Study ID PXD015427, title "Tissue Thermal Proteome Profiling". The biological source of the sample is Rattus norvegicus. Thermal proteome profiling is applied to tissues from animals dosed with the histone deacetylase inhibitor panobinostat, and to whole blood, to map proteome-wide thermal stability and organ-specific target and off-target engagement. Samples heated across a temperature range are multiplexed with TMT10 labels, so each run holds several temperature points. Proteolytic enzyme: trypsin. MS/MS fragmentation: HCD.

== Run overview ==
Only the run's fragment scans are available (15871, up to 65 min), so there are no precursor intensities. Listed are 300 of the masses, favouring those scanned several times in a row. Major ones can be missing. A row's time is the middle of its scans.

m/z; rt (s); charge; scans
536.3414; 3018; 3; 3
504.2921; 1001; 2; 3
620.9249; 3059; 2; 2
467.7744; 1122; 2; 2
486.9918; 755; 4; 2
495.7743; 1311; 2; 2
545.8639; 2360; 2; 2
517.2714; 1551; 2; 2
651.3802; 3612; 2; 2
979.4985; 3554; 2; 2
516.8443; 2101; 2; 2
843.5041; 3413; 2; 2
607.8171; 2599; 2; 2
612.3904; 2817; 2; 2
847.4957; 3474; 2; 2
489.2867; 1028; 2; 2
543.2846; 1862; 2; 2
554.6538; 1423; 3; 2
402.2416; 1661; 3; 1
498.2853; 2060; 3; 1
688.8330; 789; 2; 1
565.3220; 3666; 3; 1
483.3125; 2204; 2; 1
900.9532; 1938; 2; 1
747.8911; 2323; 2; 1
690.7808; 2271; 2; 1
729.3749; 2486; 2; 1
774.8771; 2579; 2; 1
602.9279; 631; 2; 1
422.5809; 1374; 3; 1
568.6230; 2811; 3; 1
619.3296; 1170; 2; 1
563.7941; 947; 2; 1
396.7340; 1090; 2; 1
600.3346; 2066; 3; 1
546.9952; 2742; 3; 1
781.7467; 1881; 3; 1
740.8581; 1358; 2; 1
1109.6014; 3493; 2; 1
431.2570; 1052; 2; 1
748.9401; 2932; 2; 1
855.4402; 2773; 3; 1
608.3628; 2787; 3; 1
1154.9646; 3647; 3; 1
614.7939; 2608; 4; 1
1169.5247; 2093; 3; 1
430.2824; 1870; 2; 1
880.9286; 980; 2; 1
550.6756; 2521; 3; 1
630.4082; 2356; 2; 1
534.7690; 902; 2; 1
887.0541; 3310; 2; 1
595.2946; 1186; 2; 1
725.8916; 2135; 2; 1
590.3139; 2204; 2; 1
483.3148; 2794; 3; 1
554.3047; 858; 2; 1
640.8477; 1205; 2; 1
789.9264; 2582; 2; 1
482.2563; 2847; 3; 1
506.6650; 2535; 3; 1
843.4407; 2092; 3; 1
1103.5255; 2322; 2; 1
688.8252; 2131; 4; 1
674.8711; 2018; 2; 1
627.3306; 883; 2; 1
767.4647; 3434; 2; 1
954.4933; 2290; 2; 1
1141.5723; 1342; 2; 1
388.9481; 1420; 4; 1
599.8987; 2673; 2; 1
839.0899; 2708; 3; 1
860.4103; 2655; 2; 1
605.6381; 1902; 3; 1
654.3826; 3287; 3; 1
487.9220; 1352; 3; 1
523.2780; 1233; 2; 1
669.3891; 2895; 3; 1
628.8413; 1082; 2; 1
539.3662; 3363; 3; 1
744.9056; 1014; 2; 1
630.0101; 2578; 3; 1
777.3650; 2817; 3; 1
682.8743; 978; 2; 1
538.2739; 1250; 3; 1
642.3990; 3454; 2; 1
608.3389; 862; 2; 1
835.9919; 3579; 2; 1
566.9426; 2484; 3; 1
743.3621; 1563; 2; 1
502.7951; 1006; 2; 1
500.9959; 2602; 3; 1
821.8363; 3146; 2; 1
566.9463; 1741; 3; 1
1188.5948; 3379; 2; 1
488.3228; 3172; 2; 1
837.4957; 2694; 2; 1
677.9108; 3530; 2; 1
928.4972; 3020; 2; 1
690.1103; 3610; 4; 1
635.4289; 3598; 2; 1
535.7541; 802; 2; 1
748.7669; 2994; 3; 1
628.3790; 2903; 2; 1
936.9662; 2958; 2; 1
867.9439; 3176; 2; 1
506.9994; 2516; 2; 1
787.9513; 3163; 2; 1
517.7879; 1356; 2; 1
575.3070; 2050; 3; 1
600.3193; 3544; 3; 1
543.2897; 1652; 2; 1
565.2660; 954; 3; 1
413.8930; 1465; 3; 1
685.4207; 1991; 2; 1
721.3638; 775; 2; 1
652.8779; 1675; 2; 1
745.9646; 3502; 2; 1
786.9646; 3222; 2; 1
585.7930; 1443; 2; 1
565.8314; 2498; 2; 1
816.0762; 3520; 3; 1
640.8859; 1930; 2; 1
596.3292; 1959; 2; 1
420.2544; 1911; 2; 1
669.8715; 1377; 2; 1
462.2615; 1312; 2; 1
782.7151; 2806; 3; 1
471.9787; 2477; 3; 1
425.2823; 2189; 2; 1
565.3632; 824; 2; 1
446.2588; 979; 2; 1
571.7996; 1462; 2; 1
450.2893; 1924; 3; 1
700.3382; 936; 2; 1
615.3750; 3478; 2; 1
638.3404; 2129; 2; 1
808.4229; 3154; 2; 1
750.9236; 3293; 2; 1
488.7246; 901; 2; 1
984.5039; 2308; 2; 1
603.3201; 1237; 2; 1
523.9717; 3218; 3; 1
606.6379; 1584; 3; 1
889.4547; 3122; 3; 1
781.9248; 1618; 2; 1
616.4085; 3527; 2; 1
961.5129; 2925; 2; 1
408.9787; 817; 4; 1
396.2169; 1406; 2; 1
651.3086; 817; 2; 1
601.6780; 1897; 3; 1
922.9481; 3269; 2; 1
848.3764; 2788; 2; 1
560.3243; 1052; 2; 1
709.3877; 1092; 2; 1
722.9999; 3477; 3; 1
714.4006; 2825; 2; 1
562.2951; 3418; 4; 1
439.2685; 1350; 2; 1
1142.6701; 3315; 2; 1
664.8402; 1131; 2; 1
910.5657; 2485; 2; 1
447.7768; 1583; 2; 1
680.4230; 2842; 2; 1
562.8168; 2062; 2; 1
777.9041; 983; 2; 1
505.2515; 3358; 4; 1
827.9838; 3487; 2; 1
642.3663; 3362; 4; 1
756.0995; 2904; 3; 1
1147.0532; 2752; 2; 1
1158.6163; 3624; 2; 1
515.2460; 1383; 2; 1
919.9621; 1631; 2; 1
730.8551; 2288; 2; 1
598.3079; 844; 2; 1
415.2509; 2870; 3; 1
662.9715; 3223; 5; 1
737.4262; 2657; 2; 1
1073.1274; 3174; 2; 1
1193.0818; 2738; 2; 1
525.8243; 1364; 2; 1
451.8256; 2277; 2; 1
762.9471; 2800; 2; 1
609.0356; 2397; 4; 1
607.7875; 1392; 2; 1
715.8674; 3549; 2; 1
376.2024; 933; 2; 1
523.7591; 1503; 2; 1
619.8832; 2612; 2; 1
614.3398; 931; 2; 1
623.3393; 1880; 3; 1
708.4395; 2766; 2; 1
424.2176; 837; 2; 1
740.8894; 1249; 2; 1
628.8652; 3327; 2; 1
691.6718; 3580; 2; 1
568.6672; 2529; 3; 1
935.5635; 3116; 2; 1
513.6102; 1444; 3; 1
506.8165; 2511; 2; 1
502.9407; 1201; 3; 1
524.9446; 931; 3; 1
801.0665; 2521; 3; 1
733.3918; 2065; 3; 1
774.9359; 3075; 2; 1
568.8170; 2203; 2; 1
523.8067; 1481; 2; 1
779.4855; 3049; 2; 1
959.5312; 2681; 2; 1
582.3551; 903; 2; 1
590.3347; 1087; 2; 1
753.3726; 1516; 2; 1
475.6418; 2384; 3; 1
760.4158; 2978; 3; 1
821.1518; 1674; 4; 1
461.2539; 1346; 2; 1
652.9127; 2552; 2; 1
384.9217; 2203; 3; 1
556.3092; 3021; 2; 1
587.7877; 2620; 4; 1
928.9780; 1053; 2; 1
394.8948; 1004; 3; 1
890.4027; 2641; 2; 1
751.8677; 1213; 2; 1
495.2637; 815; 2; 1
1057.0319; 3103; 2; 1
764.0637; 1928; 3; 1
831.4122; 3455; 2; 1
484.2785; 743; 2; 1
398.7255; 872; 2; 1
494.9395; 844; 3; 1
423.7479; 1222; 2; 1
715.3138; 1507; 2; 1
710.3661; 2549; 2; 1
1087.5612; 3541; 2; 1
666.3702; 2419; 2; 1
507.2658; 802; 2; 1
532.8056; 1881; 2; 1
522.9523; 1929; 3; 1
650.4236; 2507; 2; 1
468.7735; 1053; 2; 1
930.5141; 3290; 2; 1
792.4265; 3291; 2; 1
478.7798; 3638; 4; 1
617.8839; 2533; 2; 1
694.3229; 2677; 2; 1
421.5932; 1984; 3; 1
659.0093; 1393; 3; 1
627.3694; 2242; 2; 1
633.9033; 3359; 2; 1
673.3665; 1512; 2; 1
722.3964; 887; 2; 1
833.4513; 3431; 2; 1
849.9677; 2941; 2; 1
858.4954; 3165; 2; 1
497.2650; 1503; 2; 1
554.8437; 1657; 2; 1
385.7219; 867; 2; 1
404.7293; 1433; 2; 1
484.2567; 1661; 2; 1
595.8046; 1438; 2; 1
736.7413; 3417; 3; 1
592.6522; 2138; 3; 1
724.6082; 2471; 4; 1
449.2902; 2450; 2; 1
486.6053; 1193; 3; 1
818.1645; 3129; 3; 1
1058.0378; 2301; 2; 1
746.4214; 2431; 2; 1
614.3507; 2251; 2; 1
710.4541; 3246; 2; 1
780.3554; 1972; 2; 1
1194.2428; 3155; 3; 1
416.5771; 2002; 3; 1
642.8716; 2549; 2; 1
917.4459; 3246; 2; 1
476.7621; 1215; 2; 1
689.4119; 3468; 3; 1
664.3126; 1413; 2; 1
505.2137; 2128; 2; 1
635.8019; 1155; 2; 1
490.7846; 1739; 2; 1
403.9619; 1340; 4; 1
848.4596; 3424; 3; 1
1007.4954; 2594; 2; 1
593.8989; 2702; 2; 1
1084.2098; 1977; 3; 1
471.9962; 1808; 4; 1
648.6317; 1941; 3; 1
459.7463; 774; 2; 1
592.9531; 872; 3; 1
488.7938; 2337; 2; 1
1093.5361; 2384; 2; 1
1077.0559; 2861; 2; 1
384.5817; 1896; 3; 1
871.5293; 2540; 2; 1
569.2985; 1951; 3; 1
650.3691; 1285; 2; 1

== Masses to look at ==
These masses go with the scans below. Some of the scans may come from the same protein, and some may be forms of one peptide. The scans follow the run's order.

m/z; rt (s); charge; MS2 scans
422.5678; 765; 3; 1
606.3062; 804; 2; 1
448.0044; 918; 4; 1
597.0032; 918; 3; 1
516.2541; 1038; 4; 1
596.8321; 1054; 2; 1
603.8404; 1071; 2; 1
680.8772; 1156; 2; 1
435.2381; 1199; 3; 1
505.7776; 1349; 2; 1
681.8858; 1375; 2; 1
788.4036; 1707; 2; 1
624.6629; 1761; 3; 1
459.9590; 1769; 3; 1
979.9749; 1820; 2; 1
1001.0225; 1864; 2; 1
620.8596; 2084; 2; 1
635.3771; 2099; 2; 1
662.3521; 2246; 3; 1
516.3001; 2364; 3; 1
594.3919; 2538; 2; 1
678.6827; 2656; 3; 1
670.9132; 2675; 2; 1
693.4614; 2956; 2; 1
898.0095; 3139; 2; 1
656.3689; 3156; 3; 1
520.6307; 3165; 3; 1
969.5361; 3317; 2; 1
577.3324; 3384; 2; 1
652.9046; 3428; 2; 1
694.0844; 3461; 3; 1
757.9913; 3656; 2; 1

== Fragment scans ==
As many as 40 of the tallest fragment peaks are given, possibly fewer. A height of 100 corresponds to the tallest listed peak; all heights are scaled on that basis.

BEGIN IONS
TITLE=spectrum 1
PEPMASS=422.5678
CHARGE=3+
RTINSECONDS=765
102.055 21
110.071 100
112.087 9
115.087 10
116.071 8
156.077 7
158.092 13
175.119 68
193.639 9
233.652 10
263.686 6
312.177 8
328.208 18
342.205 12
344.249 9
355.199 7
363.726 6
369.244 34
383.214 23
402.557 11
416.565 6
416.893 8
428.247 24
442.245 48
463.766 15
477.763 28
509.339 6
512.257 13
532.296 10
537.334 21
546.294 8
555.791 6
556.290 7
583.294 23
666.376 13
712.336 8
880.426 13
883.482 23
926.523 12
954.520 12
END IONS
Annotated peaks: 102.055: immonium E, 110.071: immonium H, 112.087: immonium R-17, 158.092: y1-17, 175.119: y1, 193.639: b1^2+, 233.652: b2-17^2+, 312.177: y2, 342.205: b4^2+, 383.214: y3, 416.565: parent-18^3+, 416.893: parent-17^3+, 442.245: b6^2+, 477.763: b7^2+, 512.257: y4, 537.334: b3-17, 546.294: b8^2+, 583.294: y5, 666.376: b4-17, 712.336: y6, 880.426: y8, 883.482: b6, 926.523: a7, 954.520: b7
Top candidate: [+229.1629]-RPAEAEAHR
How sure: 0.99
From: Flotillin-2 (Flot2, Q9Z2S9)

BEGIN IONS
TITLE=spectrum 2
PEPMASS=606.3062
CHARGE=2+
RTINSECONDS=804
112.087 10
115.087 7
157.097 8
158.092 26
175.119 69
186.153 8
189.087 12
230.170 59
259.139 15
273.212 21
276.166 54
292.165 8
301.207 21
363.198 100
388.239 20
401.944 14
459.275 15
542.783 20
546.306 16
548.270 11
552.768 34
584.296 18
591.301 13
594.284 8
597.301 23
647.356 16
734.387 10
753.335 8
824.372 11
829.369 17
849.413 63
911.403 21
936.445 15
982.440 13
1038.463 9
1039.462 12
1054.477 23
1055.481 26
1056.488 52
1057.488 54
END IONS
Annotated peaks: 112.087: immonium R-17, 158.092: y1-17, 175.119: y1, 189.087: ST internal, 230.170: intact tag, 259.139: y2-17, 273.212: a1, 276.166: y2, 301.207: b1, 363.198: y3, 388.239: b2, 459.275: b3, 546.306: b4, 597.301: parent-18^2+, 647.356: b5, 734.387: b6, 753.335: y7, 824.372: y8, 849.413: b7, 911.403: y9, 936.445: b8
Top candidate: [+229.1629]-ASASTSDSTR
How sure: 0.99
From: NEDD8-conjugating enzyme UBE2F (Ube2f, Q5U203)

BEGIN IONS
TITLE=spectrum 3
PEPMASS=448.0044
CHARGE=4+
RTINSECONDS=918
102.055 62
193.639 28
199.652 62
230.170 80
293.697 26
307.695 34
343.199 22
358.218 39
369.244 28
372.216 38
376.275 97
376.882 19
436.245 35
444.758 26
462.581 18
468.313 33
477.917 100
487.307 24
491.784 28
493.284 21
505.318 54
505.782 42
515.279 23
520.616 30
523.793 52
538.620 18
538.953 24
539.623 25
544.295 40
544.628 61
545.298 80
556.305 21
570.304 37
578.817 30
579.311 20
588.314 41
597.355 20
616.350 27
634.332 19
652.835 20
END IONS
Annotated peaks: 102.055: immonium E, 193.639: b1^2+, 230.170: intact tag, 307.695: b3^2+, 343.199: b6^3+, 372.216: b4^2+, 376.275: y1, 436.245: b5^2+, 468.313: b2-17, 487.307: y2-18, 505.318: y2, 505.782: b6-17^2+, 515.279: y6-17^2+, 523.793: y6^2+, 570.304: b7-17^2+, 578.817: b7^2+, 579.311: y7-18^2+, 588.314: y7^2+, 597.355: b3-17, 616.350: y3-17, 634.332: b8-17^2+, 652.835: y8^2+
Top candidate: [+229.1629]-RVEEQREQEK[+229.1629]
How sure: 0.99
From: Wiskott-Aldrich syndrome protein family member (Wasf2, Q5FWU0)

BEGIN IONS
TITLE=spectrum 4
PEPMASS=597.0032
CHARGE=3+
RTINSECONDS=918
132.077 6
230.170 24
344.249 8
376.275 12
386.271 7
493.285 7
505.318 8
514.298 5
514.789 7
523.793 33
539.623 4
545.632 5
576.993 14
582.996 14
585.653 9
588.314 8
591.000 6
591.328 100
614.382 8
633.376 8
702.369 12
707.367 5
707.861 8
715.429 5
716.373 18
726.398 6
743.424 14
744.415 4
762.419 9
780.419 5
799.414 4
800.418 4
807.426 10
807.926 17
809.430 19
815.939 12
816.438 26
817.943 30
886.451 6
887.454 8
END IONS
Same neutral mass as scan 3, in a different charge state and at about the same time. The peaks in common include that scan's y1, y2, y6^2+ and y7^2+.
Annotated peaks: 230.170: intact tag, 376.275: y1, 386.271: b1, 505.318: y2, 514.298: b6^2+, 514.789: y6-18^2+, 523.793: y6^2+, 588.314: y7^2+, 591.000: parent-18^3+, 591.328: parent-17^3+, 614.382: b3, 633.376: y3, 702.369: y9^2+, 707.367: b9^2+, 715.429: a4, 726.398: b4-17, 743.424: b4, 744.415: y4-18, 762.419: y4
Top candidate: [+229.1629]-RVEEQREQEK[+229.1629]
How sure: 0.99
From: Wiskott-Aldrich syndrome protein family member (Wasf2, Q5FWU0)

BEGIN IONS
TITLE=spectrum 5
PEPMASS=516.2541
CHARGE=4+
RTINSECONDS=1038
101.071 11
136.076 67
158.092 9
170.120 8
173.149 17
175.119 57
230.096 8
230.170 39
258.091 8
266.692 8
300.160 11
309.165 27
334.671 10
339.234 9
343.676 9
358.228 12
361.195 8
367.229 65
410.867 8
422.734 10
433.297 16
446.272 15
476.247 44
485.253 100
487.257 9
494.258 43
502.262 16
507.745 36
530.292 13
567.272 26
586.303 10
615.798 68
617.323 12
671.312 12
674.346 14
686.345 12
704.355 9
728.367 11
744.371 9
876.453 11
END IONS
Annotated peaks: 101.071: immonium Q, 136.076: immonium Y, 158.092: y1-17, 175.119: y1, 230.096: PC[+57.0215]-28 internal, 230.170: intact tag, 258.091: PC[+57.0215] internal, 300.160: b3-18^2+, 309.165: b3^2+, 339.234: a1, 343.676: b4-18^2+, 367.229: b1, 410.867: y10^3+, 422.734: y7^2+, 487.257: y8^2+, 502.262: y4, 530.292: b2, 567.272: y9^2+, 615.798: y10^2+, 617.323: b3, 671.312: y11-17^2+, 686.345: b4-18, 704.355: b4, 728.367: y6-17
Top candidate: [+229.1629]-HYSSQPC[+57.0215]EVSRPTER
How sure: 0.99
From: a variant or close relative of Signal transducer and activator of transcription 1 (Stat1, A0A0G2JX93)

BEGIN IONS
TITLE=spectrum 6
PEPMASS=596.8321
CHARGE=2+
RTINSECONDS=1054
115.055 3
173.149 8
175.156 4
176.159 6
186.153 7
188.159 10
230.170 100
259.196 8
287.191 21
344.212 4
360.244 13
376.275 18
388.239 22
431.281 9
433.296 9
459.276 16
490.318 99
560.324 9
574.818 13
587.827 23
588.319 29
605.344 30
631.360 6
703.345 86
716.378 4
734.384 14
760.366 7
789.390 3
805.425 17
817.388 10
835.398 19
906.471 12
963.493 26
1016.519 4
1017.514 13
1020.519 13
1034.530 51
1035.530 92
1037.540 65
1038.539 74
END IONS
Annotated peaks: 230.170: intact tag, 259.196: a1, 287.191: b1, 360.244: a2, 376.275: y1, 388.239: b2, 431.281: a3, 433.296: y2, 459.276: b3, 490.318: y3, 560.324: a4, 587.827: parent-18^2+, 588.319: b4, 605.344: y4, 703.345: b5, 716.378: y5-18, 734.384: y5, 760.366: b6, 789.390: a7, 805.425: y6, 817.388: b7, 906.471: y7
Top candidate: [+229.1629]-GTAEDGGK[+229.1629]
How sure: 0.99
From: B-cell receptor-associated protein (Bcap31, A0A0G2JXK2)

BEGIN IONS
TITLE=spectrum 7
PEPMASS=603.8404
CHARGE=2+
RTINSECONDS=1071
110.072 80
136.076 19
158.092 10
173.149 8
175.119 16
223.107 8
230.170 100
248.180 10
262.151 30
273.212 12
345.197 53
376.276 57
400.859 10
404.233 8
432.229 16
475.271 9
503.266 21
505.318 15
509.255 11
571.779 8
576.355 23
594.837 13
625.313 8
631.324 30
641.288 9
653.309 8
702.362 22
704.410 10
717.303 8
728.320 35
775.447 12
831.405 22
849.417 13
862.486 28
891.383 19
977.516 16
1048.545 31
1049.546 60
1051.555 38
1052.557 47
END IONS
Annotated peaks: 230.170: intact tag, 345.197: b1, 376.276: y1, 404.233: a2, 432.229: b2, 475.271: a3, 503.266: b3, 505.318: y2, 576.355: y3, 594.837: parent-18^2+, 631.324: b4, 702.362: b5, 704.410: y4, 775.447: y5, 831.405: b6, 862.486: y6
Top candidate: [+229.1629]-DSAQAEK[+229.1629]
How sure: 0.99
From: Similar to TatD DNase domain containing 2 (Tatdn2, A6IBT8)

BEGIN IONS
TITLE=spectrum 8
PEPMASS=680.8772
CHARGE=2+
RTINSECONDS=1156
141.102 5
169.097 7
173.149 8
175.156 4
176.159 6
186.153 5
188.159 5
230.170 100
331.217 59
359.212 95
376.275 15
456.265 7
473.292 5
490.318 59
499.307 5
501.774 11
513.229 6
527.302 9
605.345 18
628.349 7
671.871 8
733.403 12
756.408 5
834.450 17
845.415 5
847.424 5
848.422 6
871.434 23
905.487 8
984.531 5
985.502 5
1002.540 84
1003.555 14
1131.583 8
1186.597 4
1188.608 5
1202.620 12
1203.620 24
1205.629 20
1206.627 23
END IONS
Annotated peaks: 141.102: PA-28 internal, 169.097: PA internal, 230.170: intact tag, 331.217: a1, 359.212: b1, 376.275: y1, 456.265: b2, 473.292: y2-17, 490.318: y2, 499.307: a3, 501.774: y7^2+, 513.229: PATQD internal, 527.302: b3, 605.345: y3, 628.349: b4, 671.871: parent-18^2+, 733.403: y4, 756.408: b5, 834.450: y5, 871.434: b6, 905.487: y6, 984.531: y7-18, 1002.540: y7
Top candidate: [+229.1629]-EPATQDNK[+229.1629]
How sure: 0.99
From: E3 SUMO-protein ligase RanBP2 (Ranbp2, A0A8I5YC36)

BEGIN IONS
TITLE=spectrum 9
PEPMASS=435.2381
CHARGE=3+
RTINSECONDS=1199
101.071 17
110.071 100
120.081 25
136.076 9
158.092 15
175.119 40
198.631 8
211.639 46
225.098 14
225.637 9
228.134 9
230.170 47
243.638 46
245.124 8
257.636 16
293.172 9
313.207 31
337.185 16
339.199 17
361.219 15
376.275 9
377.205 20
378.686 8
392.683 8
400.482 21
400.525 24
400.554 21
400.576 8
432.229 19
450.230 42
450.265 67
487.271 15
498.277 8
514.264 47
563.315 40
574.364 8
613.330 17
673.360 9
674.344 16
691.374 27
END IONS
Annotated peaks: 101.071: immonium Q, 110.071: immonium H, 158.092: y1-17, 175.119: y1, 228.134: VQ internal, 230.170: intact tag, 245.124: y2-17, 257.636: b2^2+, 337.185: y6-18^2+, 377.205: b1, 450.230: y4, 450.265: b2-64, 514.264: b2, 563.315: y5, 613.330: b3, 673.360: y6-18, 674.344: y6-17, 691.374: y6
Top candidate: [+229.1629]-M[+15.9949]HVQLSTSR
How sure: 0.99
From: RNA-binding protein 4B (Rbm4b, Q64LC9)

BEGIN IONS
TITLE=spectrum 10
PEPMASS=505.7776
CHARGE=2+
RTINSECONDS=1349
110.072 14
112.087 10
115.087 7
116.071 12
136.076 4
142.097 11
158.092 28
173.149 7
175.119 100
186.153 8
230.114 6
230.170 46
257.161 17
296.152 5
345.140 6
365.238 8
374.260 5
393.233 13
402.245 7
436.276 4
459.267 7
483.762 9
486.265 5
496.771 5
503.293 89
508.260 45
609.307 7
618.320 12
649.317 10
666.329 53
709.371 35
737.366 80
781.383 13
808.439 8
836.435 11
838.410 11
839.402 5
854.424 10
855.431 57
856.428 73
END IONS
Annotated peaks: 112.087: immonium R-17, 136.076: immonium Y, 158.092: y1-17, 175.119: y1, 230.114: TGA internal, 230.170: intact tag, 257.161: y2-17, 345.140: DTGA internal, 365.238: a1, 393.233: b1, 402.245: y4, 486.265: y5-17, 496.771: parent-18^2+, 503.293: y5, 508.260: b2, 609.307: b3, 618.320: y6, 666.329: b4, 709.371: a5, 737.366: b5, 808.439: a6, 836.435: b6
Top candidate: [+229.1629]-YDTGAVR
How sure: 0.99
From: E3 SUMO-protein ligase RanBP2 (Ranbp2, A0A8I5YC36)

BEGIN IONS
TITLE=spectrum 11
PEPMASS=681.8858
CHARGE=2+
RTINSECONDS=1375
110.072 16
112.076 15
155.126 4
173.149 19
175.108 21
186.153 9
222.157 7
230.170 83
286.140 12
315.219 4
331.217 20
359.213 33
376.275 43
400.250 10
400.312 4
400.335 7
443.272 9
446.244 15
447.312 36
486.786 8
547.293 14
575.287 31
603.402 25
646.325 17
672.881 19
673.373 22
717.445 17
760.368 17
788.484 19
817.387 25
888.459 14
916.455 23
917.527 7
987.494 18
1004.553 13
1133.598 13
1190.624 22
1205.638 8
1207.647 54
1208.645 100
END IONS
Annotated peaks: 230.170: intact tag, 331.217: a1, 359.213: b1, 376.275: y1, 446.244: b2, 447.312: y2, 547.293: a3, 575.287: b3, 603.402: y4, 646.325: b4, 672.881: parent-18^2+, 673.373: parent-17^2+, 717.445: y5, 760.368: b5, 788.484: y6, 817.387: b6, 888.459: a7, 916.455: b7, 917.527: y7, 987.494: b8, 1004.553: y8
Top candidate: [+229.1629]-ESEANGVAK[+229.1629]
How sure: 0.99
From: Signal transducer and activator of transcription 1 (Stat1, A0A0G2JX93)

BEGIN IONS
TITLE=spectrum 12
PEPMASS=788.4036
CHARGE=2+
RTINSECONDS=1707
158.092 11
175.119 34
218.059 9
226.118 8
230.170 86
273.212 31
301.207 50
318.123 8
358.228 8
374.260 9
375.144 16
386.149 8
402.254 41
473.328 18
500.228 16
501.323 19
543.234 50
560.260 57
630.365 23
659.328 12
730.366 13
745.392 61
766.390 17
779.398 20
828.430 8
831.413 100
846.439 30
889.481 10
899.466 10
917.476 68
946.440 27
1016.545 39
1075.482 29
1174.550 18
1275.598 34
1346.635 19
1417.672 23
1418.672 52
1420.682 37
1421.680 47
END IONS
Annotated peaks: 158.092: y1-17, 175.119: y1, 218.059: GC[+57.0215] internal, 226.118: PAG internal, 230.170: intact tag, 273.212: a1, 301.207: b1, 318.123: y2-17, 374.260: a2, 375.144: y3-17, 386.149: PAGC[+57.0215] internal, 402.254: b2, 473.328: a3, 501.323: b3, 543.234: y5-17, 560.260: y5, 630.365: b4, 659.328: y6, 730.366: y7, 745.392: b5, 779.398: parent-18^2+, 828.430: b6-18, 831.413: y8, 846.439: b6, 889.481: a7, 899.466: b7-18, 917.476: b7, 946.440: y9, 1016.545: b8, 1075.482: y10, 1174.550: y11, 1275.598: y12
Top candidate: [+229.1629]-ATVEDTAVPAGC[+57.0215]R
How sure: 0.99
From: N-acetylglucosamine-1-phosphodiester alpha-N-acetylglucosaminidase (Nagpa, A0ABK0LSP1)

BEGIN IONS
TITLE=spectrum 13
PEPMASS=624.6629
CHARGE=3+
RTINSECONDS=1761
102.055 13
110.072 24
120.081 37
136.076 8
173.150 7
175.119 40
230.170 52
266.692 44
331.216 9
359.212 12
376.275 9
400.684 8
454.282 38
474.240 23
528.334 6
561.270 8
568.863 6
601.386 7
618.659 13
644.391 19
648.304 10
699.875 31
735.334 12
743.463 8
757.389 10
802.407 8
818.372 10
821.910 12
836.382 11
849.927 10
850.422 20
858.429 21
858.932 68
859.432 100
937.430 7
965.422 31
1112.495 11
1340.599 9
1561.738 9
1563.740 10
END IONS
Annotated peaks: 102.055: immonium E, 120.081: immonium F, 175.119: y1, 230.170: intact tag, 266.692: y2^2+, 331.216: y3^2+, 359.212: b1, 454.282: y5^2+, 474.240: b2, 561.270: b3, 618.659: parent-18^3+, 644.391: y3-17, 648.304: b4, 699.875: y10^2+, 735.334: b5, 743.463: y4-17, 757.389: y11^2+, 818.372: b6-18, 836.382: b6, 937.430: a7, 965.422: b7, 1112.495: b8, 1340.599: b10
Top candidate: [+229.1629]-EDSSSTEFVEK[+229.1629]R
How sure: 0.99
From: Sorting nexin-2 (Snx2, F7ENB2)

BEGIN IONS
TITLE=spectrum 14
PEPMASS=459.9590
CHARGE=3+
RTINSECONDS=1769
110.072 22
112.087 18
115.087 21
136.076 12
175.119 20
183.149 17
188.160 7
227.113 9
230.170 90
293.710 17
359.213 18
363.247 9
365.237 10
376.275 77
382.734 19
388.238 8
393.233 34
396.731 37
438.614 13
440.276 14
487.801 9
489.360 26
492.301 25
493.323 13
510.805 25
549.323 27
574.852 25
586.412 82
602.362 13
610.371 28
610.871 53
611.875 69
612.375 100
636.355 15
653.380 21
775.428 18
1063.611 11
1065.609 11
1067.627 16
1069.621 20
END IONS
Annotated peaks: 112.087: immonium R-17, 136.076: immonium Y, 230.170: intact tag, 293.710: y3^2+, 363.247: y4-17^2+, 365.237: a1, 376.275: y1, 393.233: b1, 396.731: b5^2+, 489.360: y2, 492.301: b2, 493.323: y7^2+, 549.323: b3, 586.412: y3, 636.355: b4, 775.428: b5-17
Top candidate: [+229.1629]-YVGSRPIK[+229.1629]
How sure: 0.99
From: RNA-binding protein 42 (Rbm42, Q6AXT7)

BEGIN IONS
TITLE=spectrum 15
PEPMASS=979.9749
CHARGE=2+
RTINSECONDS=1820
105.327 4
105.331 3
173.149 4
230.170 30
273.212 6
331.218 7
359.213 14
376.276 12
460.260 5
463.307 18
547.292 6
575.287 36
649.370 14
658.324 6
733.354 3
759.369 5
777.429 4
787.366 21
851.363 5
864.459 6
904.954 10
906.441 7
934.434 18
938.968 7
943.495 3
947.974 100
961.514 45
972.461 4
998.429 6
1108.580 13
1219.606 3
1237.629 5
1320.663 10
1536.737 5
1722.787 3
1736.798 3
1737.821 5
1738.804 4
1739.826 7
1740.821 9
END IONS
Annotated peaks: 230.170: intact tag, 331.218: a1, 359.213: b1, 376.276: y1, 460.260: b2, 463.307: y2, 547.292: a3, 575.287: b3, 649.370: y4, 658.324: b4-64, 777.429: y5, 787.366: b5-64, 851.363: b5, 864.459: y6, 934.434: b6-64, 943.495: y7-18, 947.974: parent-64^2+, 961.514: y7, 998.429: b6, 1108.580: y8, 1219.606: y9-18, 1237.629: y9, 1320.663: y10-64, 1536.737: y12-64
Top candidate: [+229.1629]-ETDM[+15.9949]EFPSQGESK[+229.1629]
How sure: 0.99
From: E3 SUMO-protein ligase RanBP2 (Ranbp2, A0A8I5YC36)

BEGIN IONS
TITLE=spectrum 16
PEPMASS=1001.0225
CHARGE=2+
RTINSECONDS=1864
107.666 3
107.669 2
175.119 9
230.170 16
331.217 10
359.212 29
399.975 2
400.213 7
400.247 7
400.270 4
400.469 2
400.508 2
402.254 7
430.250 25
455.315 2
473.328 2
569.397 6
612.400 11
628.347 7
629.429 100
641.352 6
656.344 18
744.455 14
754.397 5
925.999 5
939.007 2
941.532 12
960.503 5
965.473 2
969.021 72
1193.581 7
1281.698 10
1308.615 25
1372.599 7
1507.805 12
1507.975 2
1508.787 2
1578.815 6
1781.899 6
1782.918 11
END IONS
Annotated peaks: 175.119: y1, 230.170: intact tag, 331.217: a1, 359.212: b1, 402.254: a2, 430.250: b2, 455.315: PK[+229.1629] internal, 612.400: y3-17, 628.347: a4, 629.429: y3, 656.344: b4, 744.455: y4, 965.473: b7-64, 969.021: parent-64^2+, 1193.581: b9-64, 1281.698: y9-64, 1308.615: b10-64
Top candidate: [+229.1629]-EAPEPM[+15.9949]ELDDPK[+229.1629]R
How sure: 0.99
From: Signal transducer and activator of transcription 1 (Stat1, A0A0G2JX93)

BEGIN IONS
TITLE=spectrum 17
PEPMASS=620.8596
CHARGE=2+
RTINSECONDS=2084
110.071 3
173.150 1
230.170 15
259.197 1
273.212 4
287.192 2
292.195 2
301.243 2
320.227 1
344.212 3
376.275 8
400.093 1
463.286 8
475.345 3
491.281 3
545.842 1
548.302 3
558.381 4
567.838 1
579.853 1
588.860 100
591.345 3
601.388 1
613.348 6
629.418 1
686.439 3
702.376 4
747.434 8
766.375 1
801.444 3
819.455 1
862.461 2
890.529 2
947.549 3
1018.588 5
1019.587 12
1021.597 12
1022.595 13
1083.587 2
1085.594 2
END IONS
Annotated peaks: 230.170: intact tag, 259.197: a1, 287.192: b1, 344.212: b2, 376.275: y1, 463.286: a3, 475.345: y2, 491.281: b3, 548.302: b4, 558.381: y3-64, 588.860: parent-64^2+, 629.418: y4-64, 686.439: y5-64, 702.376: b6-64, 766.375: b6, 801.444: b7-64, 890.529: y7-64
Top candidate: [+229.1629]-GGFGAM[+15.9949]VK[+229.1629]
How sure: 0.90
From: Epidermal growth factor receptor substrate 15-like 1 (Eps15l1, D3ZJR1)

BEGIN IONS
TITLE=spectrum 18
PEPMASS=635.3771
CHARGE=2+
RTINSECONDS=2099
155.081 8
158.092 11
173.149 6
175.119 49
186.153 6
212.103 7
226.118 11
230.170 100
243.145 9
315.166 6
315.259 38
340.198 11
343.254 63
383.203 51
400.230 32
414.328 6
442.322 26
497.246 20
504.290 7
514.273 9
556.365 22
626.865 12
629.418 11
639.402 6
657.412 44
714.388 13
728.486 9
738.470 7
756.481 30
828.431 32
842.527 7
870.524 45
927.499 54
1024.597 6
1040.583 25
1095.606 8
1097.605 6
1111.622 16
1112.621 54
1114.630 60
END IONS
Annotated peaks: 155.081: PG internal, 158.092: y1-17, 175.119: y1, 212.103: NP internal, 226.118: PGA internal, 230.170: intact tag, 315.166: VNT internal, 315.259: a1, 343.254: b1, 383.203: y4-17, 400.230: y4, 414.328: a2, 442.322: b2, 497.246: y5-17, 514.273: y5, 556.365: b3, 626.865: parent-17^2+, 629.418: a4, 639.402: b4-18, 657.412: b4, 714.388: y7, 728.486: a5, 738.470: b5-18, 756.481: b5, 828.431: y8, 842.527: a6, 870.524: b6, 927.499: y9, 1024.597: b8
Top candidate: [+229.1629]-LVNTVNPGAR
How sure: 0.99
From: Regulator of nonsense transcripts 1 (Upf1, A0A0U1RS25)

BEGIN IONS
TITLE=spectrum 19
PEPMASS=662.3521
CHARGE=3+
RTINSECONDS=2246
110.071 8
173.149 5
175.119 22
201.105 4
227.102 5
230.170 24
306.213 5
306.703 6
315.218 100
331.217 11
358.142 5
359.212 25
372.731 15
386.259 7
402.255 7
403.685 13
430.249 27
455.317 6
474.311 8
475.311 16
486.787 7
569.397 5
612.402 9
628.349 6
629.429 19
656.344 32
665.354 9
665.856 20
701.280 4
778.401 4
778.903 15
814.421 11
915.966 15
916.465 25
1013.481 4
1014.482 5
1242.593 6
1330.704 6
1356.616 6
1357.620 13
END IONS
Compared with scan 16, the neutral mass is about 16.00 Da lighter. Recurring here: that scan's b1, b2, b4, y1 and y3.
Annotated peaks: 175.119: y1, 227.102: PE internal, 230.170: intact tag, 306.703: y3-17^2+, 315.218: y3^2+, 331.217: a1, 358.142: EPM internal, 359.212: b1, 372.731: y4^2+, 402.255: a2, 430.249: b2, 455.317: PK[+229.1629] internal, 486.787: y6^2+, 612.402: y3-17, 628.349: a4, 629.429: y3, 656.344: b4, 665.354: y9^2+, 701.280: PMELDD internal, 778.401: y11^2+, 1013.481: b7, 1356.616: b10
Top candidate: [+229.1629]-EAPEPMELDDPK[+229.1629]R
How sure: 0.99
From: Signal transducer and activator of transcription 1 (Stat1, A0A0G2JX93)

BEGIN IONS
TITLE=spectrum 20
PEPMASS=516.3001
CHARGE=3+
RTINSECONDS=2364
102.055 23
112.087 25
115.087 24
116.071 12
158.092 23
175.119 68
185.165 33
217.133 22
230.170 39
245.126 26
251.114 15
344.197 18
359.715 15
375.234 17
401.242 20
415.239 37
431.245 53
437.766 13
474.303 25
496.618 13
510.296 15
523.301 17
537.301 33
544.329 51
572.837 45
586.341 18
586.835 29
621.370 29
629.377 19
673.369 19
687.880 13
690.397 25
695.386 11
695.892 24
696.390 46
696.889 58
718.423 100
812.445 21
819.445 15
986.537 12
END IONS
Annotated peaks: 102.055: immonium E, 112.087: immonium R-17, 158.092: y1-17, 175.119: y1, 230.170: intact tag, 245.126: y2-17, 344.197: PFV internal, 359.715: y6^2+, 375.234: y3, 415.239: b6^2+, 431.245: b3, 437.766: y7^2+, 474.303: y4, 510.296: parent-18^3+, 537.301: b8^2+, 544.329: b4, 586.835: b9^2+, 621.370: y5, 673.369: b5, 718.423: y6, 812.445: b6-17, 986.537: y8-17
Top candidate: [+229.1629]-SGGIERPFVLSR
How sure: 0.99
From: Glucosidase II alpha subunit (Ganab, D3ZAN3)

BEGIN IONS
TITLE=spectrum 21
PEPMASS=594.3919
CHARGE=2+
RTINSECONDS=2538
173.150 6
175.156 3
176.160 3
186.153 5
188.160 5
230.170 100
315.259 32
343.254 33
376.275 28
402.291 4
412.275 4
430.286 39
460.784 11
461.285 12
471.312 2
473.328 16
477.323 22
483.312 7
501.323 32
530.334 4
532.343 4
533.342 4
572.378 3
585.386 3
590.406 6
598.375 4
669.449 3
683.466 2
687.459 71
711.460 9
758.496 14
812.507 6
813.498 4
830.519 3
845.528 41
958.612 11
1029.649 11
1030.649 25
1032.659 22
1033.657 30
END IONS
Annotated peaks: 230.170: intact tag, 315.259: a1, 343.254: b1, 376.275: y1, 402.291: a2, 412.275: b2-18, 430.286: b2, 473.328: a3, 477.323: y2, 483.312: b3-18, 501.323: b3, 585.386: parent-18^2+, 590.406: y3, 598.375: b4, 669.449: y4-18, 683.466: a5, 687.459: y4, 711.460: b5, 758.496: y5, 812.507: b6, 845.528: y6
Top candidate: [+229.1629]-ISAPLTK[+229.1629]
How sure: 0.99
From: Flotillin-2 (Flot2, Q9Z2S9)

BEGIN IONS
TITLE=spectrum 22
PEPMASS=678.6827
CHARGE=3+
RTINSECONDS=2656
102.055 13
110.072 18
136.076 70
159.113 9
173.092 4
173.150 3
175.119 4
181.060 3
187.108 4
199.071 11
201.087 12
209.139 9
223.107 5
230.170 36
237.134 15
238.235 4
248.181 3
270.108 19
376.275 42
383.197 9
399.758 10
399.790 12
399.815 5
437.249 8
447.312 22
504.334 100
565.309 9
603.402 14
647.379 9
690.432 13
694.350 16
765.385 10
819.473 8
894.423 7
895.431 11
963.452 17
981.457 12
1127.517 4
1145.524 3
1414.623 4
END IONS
Annotated peaks: 102.055: immonium E, 110.072: immonium H, 136.076: immonium Y, 159.113: VS-28 internal, 173.092: EA-28 internal, 187.108: VS internal, 201.087: EA internal, 209.139: a2, 230.170: intact tag, 237.134: b2, 376.275: y1, 383.197: b7^2+, 437.249: b4, 447.312: y2, 504.334: y3, 565.309: b5, 603.402: y4, 690.432: y5, 694.350: b6, 765.385: b7, 819.473: y6, 894.423: b8, 963.452: b9-18, 981.457: b9
Top candidate: HVSIQEAESYAESVGAK[+229.1629]
How sure: 0.99
From: Ras-related protein Rab-21 (Rab21, Q6AXT5)

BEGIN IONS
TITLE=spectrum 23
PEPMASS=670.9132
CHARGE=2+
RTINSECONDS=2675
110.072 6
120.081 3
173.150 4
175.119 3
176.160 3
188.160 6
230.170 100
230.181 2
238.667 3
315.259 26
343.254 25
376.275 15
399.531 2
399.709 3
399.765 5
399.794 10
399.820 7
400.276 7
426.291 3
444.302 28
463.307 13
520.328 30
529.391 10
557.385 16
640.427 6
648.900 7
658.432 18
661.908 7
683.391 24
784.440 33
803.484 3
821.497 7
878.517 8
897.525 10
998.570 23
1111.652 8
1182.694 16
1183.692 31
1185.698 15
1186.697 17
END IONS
Annotated peaks: 230.170: intact tag, 315.259: a1, 343.254: b1, 376.275: y1, 426.291: b2-18, 444.302: b2, 463.307: y2, 520.328: y3, 529.391: a3, 557.385: b3, 640.427: b4-18, 658.432: b4, 661.908: parent-18^2+, 683.391: y4, 784.440: y5, 803.484: b5-18, 821.497: b5, 878.517: b6, 897.525: y6, 998.570: y7
Top candidate: [+229.1629]-LTITYGSK[+229.1629]
How sure: 0.99
From: Fatty acid-binding protein, liver (Fabp1, P02692)

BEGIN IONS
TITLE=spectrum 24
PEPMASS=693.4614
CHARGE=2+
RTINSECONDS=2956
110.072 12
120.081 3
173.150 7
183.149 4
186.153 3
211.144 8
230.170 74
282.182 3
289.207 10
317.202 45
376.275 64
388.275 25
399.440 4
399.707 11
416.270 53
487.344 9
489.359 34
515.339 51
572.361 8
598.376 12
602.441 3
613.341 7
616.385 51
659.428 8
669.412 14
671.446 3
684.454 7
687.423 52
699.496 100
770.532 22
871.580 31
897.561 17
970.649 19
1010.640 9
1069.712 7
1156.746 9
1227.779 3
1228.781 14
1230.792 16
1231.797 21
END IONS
Annotated peaks: 183.149: PI-28 internal, 211.144: PI internal, 230.170: intact tag, 282.182: API internal, 289.207: a1, 317.202: b1, 376.275: y1, 388.275: a2, 416.270: b2, 487.344: a3, 489.359: y2, 515.339: b3, 598.376: b4-18, 602.441: y3, 616.385: b4, 659.428: a5, 669.412: b5-18, 684.454: parent-18^2+, 687.423: b5, 699.496: y4, 770.532: y5, 871.580: y6, 897.561: b7, 970.649: y7, 1010.640: b8, 1069.712: y8
Top candidate: [+229.1629]-SVVTAPIIK[+229.1629]
How sure: 0.99
From: Nuclear factor related to kappa-B-binding protein (Nfrkb, D4A421)

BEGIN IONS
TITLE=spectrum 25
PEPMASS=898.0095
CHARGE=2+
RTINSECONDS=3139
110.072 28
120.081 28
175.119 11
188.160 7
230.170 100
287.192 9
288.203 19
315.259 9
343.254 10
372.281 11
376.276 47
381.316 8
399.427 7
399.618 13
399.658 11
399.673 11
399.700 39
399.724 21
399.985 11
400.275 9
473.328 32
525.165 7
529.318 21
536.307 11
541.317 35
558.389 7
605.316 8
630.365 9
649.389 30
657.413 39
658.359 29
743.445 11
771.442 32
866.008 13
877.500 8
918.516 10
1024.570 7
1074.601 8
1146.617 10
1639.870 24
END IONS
Annotated peaks: 120.081: immonium F, 230.170: intact tag, 287.192: b1, 372.281: a2, 376.276: y1, 400.275: b2, 529.318: b3, 536.307: y2, 630.365: a4, 649.389: y3, 658.359: b4, 743.445: a5, 771.442: b5, 877.500: y5, 918.516: b6, 1024.570: y6, 1146.617: b8
Top candidate: [+229.1629]-GIEELFLDLC[+57.0215]K[+229.1629]
How sure: 0.99
From: Ras-related protein Rab-21 (Rab21, Q6AXT5)

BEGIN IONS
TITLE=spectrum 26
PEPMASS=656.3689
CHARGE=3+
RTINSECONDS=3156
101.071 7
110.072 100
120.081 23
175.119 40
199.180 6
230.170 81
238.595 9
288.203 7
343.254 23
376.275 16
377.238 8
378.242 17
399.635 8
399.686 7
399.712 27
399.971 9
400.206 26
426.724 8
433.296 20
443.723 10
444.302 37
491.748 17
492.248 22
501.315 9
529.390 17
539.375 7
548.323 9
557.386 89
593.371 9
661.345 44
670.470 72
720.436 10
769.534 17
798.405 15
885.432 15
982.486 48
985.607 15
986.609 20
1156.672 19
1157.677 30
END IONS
Annotated peaks: 110.072: immonium H, 175.119: y1, 230.170: intact tag, 288.203: y2, 343.254: b1, 444.302: b2, 491.748: y8^2+, 501.315: y4, 529.390: a3, 539.375: b3-18, 557.386: b3, 661.345: y5, 670.470: b4, 769.534: b5, 798.405: y6, 885.432: y7, 982.486: y8, 985.607: b7
Top candidate: [+229.1629]-LTIIVTDPSHC[+57.0215]NVLR
How sure: 0.99
From: Ribonuclease P/MRP subunit p30 (Rpp30, A0A8I6AG83)

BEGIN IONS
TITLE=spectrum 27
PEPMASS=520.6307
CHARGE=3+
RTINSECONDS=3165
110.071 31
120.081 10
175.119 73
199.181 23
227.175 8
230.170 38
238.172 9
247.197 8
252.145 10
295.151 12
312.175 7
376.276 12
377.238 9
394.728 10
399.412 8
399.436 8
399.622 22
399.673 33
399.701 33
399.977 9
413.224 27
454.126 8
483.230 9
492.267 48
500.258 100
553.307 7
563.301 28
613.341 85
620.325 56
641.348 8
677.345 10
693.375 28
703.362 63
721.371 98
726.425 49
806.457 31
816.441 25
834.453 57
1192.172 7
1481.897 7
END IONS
Annotated peaks: 110.071: immonium H, 120.081: immonium F, 175.119: y1, 199.181: LL-28 internal, 227.175: LL internal, 230.170: intact tag, 295.151: y2-17, 312.175: y2, 377.238: b1, 413.224: y3, 483.230: y4-17, 492.267: b2, 500.258: y4, 563.301: b3, 613.341: y5, 620.325: b4, 693.375: b11^2+, 703.362: b5-18, 721.371: b5, 726.425: y6, 806.457: a6, 816.441: b6-18, 834.453: b6
Top candidate: [+229.1629]-FDAGTLLLSTHR
How sure: 0.99
From: Vacuolar protein-sorting-associated protein 36 (Vps36, P0C0A2)

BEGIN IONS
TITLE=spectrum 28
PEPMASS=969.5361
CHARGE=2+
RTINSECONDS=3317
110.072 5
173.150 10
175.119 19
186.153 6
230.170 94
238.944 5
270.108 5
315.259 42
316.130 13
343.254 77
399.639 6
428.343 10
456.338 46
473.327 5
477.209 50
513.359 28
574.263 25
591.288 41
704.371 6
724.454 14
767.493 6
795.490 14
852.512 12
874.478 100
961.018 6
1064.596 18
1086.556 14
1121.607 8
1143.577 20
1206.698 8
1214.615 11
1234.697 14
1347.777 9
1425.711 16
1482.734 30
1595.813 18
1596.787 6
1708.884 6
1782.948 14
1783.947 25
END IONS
Annotated peaks: 175.119: y1, 230.170: intact tag, 270.108: GPD internal, 315.259: a1, 316.130: PW[+31.9898] internal, 343.254: b1, 428.343: a2, 456.338: b2, 477.209: y3-17, 513.359: b3, 574.263: y4-17, 591.288: y4, 704.371: y5, 724.454: b5, 767.493: a6, 795.490: b6, 852.512: b7, 874.478: y7, 961.018: parent-17^2+, 1064.596: b9, 1086.556: y9, 1121.607: b10, 1143.577: y10, 1206.698: a11, 1214.615: y11, 1234.697: b11, 1347.777: b12, 1425.711: y13, 1482.734: y14, 1595.813: y15
Top candidate: [+229.1629]-LLGPNAGPDGLIPW[+31.9898]TR
How sure: 0.85
From: Signal transducer and activator of transcription 1 (Stat1, A0A0G2JX93)

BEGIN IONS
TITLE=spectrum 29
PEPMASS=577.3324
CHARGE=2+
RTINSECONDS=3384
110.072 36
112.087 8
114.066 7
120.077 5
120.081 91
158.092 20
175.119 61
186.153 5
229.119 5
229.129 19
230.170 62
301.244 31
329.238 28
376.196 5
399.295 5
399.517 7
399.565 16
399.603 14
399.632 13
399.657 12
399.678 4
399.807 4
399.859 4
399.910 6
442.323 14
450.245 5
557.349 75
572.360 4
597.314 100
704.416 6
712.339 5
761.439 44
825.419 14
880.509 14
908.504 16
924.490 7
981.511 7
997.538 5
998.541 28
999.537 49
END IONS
Annotated peaks: 112.087: immonium R-17, 120.081: immonium F, 158.092: y1-17, 175.119: y1, 229.119: ID internal, 229.129: y2-17, 230.170: intact tag, 301.244: a1, 329.238: b1, 376.196: y3-17, 442.323: b2, 450.245: y4, 557.349: b3, 597.314: y5, 704.416: b4, 712.339: y6, 761.439: b5, 825.419: y7, 880.509: a6, 908.504: b6
Top candidate: [+229.1629]-VIDFGFAR
How sure: 0.99
From: a variant or close relative of Ribosomal protein S6 kinase (Rps6ka3, A0A8I6AR08)

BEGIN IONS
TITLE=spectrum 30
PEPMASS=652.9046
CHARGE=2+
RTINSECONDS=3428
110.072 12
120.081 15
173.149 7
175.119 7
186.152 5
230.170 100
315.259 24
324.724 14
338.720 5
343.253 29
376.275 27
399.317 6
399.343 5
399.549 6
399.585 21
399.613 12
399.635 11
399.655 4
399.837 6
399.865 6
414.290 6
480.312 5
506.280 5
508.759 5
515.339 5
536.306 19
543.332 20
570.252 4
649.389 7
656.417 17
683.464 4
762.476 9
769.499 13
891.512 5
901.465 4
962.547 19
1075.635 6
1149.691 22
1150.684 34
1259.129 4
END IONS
Annotated peaks: 230.170: intact tag, 315.259: a1, 343.253: b1, 376.275: y1, 414.290: b2, 515.339: a3, 536.306: y2, 543.332: b3, 649.389: y3, 656.417: b4, 762.476: y4, 769.499: b5, 891.512: y5, 962.547: y6
Top candidate: [+229.1629]-IAELLC[+57.0215]K[+229.1629]
How sure: 0.99
From: E3 SUMO-protein ligase RanBP2 (Ranbp2, A0A8I5YC36)

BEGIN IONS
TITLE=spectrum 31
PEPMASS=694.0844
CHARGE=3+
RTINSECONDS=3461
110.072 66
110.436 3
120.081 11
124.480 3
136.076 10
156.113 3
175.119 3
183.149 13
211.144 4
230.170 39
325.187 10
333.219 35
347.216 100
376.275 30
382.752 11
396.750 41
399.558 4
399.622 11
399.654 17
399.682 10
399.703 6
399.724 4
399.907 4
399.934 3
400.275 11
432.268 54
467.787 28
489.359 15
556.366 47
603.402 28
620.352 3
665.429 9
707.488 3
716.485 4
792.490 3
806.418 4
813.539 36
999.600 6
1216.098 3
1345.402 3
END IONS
Annotated peaks: 110.072: immonium H, 120.081: immonium F, 183.149: PL-28 internal, 211.144: PL internal, 230.170: intact tag, 325.187: PLN internal, 347.216: b5^2+, 376.275: y1, 396.750: b6^2+, 400.275: b2, 432.268: b7^2+, 467.787: b8^2+, 489.359: y2, 556.366: b4, 603.402: y3, 716.485: y4, 792.490: b6, 813.539: y5, 999.600: y7
Top candidate: [+229.1629]-GIVGHVAAFGEPLNIK[+229.1629]
How sure: 0.99
From: cGMP-specific 3',5'-cyclic phosphodiesterase (Pde5a, O54735)

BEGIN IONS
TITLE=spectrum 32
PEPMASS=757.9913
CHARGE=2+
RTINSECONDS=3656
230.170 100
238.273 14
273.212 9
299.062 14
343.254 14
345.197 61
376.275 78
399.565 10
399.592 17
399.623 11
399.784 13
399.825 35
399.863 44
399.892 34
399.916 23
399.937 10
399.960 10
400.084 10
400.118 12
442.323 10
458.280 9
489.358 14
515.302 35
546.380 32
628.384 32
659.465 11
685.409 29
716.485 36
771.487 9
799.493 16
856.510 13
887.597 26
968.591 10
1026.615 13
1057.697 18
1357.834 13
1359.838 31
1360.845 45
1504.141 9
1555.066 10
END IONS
Annotated peaks: 230.170: intact tag, 345.197: b1, 376.275: y1, 458.280: b2, 489.358: y2, 515.302: b3, 546.380: y3, 628.384: b4, 659.465: y4, 685.409: b5, 716.485: y5, 968.591: b8
Top candidate: [+229.1629]-DLGLGLGLGLK[+229.1629] picked at isotope +1
How sure: 0.99
From: RNA-binding protein 42 (Rbm42, Q6AXT7)

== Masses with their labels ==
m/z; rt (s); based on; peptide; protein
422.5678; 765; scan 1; [+229.1629]-RPAEAEAHR; Flot2
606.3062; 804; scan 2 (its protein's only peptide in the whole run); [+229.1629]-ASASTSDSTR; Ube2f (rests on one peptide)
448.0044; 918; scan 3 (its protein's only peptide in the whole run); [+229.1629]-RVEEQREQEK[+229.1629]; Wasf2 (rests on one peptide)
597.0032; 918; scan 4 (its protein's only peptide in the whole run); [+229.1629]-RVEEQREQEK[+229.1629]; Wasf2 (rests on one peptide)
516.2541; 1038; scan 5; [+229.1629]-HYSSQPC[+57.0215]EVSRPTER; a variant or close relative of Stat1
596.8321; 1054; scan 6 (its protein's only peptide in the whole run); [+229.1629]-GTAEDGGK[+229.1629]; Bcap31 (rests on one peptide)
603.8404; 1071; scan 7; [+229.1629]-DSAQAEK[+229.1629]; Tatdn2
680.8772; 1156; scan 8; [+229.1629]-EPATQDNK[+229.1629]; Ranbp2
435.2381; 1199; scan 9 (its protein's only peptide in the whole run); [+229.1629]-M[+15.9949]HVQLSTSR; Rbm4b (rests on one peptide)
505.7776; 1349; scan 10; [+229.1629]-YDTGAVR; Ranbp2
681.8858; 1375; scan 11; [+229.1629]-ESEANGVAK[+229.1629]; Stat1
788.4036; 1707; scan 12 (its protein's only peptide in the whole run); [+229.1629]-ATVEDTAVPAGC[+57.0215]R; Nagpa (rests on one peptide)
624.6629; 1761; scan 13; [+229.1629]-EDSSSTEFVEK[+229.1629]R; Snx2
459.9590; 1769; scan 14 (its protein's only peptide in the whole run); [+229.1629]-YVGSRPIK[+229.1629]; Rbm42 (rests on one peptide)
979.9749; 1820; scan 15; [+229.1629]-ETDM[+15.9949]EFPSQGESK[+229.1629]; Ranbp2
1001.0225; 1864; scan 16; [+229.1629]-EAPEPM[+15.9949]ELDDPK[+229.1629]R; Stat1
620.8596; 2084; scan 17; [+229.1629]-GGFGAM[+15.9949]VK[+229.1629]; Eps15l1
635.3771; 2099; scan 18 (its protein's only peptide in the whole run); [+229.1629]-LVNTVNPGAR; Upf1 (rests on one peptide)
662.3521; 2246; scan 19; [+229.1629]-EAPEPMELDDPK[+229.1629]R; Stat1
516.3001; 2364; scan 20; [+229.1629]-SGGIERPFVLSR; Ganab
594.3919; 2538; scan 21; [+229.1629]-ISAPLTK[+229.1629]; Flot2
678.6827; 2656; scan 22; HVSIQEAESYAESVGAK[+229.1629]; Rab21
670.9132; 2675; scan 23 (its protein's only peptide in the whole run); [+229.1629]-LTITYGSK[+229.1629]; Fabp1 (rests on one peptide)
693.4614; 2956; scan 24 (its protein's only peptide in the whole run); [+229.1629]-SVVTAPIIK[+229.1629]; Nfrkb (rests on one peptide)
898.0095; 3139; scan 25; [+229.1629]-GIEELFLDLC[+57.0215]K[+229.1629]; Rab21
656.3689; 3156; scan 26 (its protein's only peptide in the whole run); [+229.1629]-LTIIVTDPSHC[+57.0215]NVLR; Rpp30 (rests on one peptide)
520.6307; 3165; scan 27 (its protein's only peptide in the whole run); [+229.1629]-FDAGTLLLSTHR; Vps36 (rests on one peptide)
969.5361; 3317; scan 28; [+229.1629]-LLGPNAGPDGLIPW[+31.9898]TR; Stat1
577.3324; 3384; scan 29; [+229.1629]-VIDFGFAR; a variant or close relative of Rps6ka3
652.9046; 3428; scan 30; [+229.1629]-IAELLC[+57.0215]K[+229.1629]; Ranbp2
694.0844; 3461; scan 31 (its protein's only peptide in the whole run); [+229.1629]-GIVGHVAAFGEPLNIK[+229.1629]; Pde5a (rests on one peptide)
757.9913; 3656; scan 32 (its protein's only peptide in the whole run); [+229.1629]-DLGLGLGLGLK[+229.1629] picked at isotope +1; Rbm42 (rests on one peptide)

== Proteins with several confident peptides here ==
- Scans 1 and 21: 2 peptides of Flotillin-2 (Flot2, Q9Z2S9). These scans cover residues 288-296 and 371-377 of its 428 residues.
- Scans 5, 11, 16, 19 and 28: 4 peptides of Signal transducer and activator of transcription 1 (Stat1, A0A0G2JX93) or of its close relatives.
- Scans 8, 10, 15 and 30: 4 peptides of E3 SUMO-protein ligase RanBP2 (Ranbp2, A0A8I5YC36). These scans cover residues 100-106, 422-428, 1319-1326 and 2719-2731 of its 3114 residues.
- Scans 14 and 32: 2 peptides of RNA-binding protein 42 (Rbm42, Q6AXT7). These scans cover residues 234-244 and 444-451 of its 478 residues.
- Scans 22 and 25: 2 peptides of Ras-related protein Rab-21 (Rab21, Q6AXT5). These scans cover residues 139-155 and 166-176 of its 223 residues.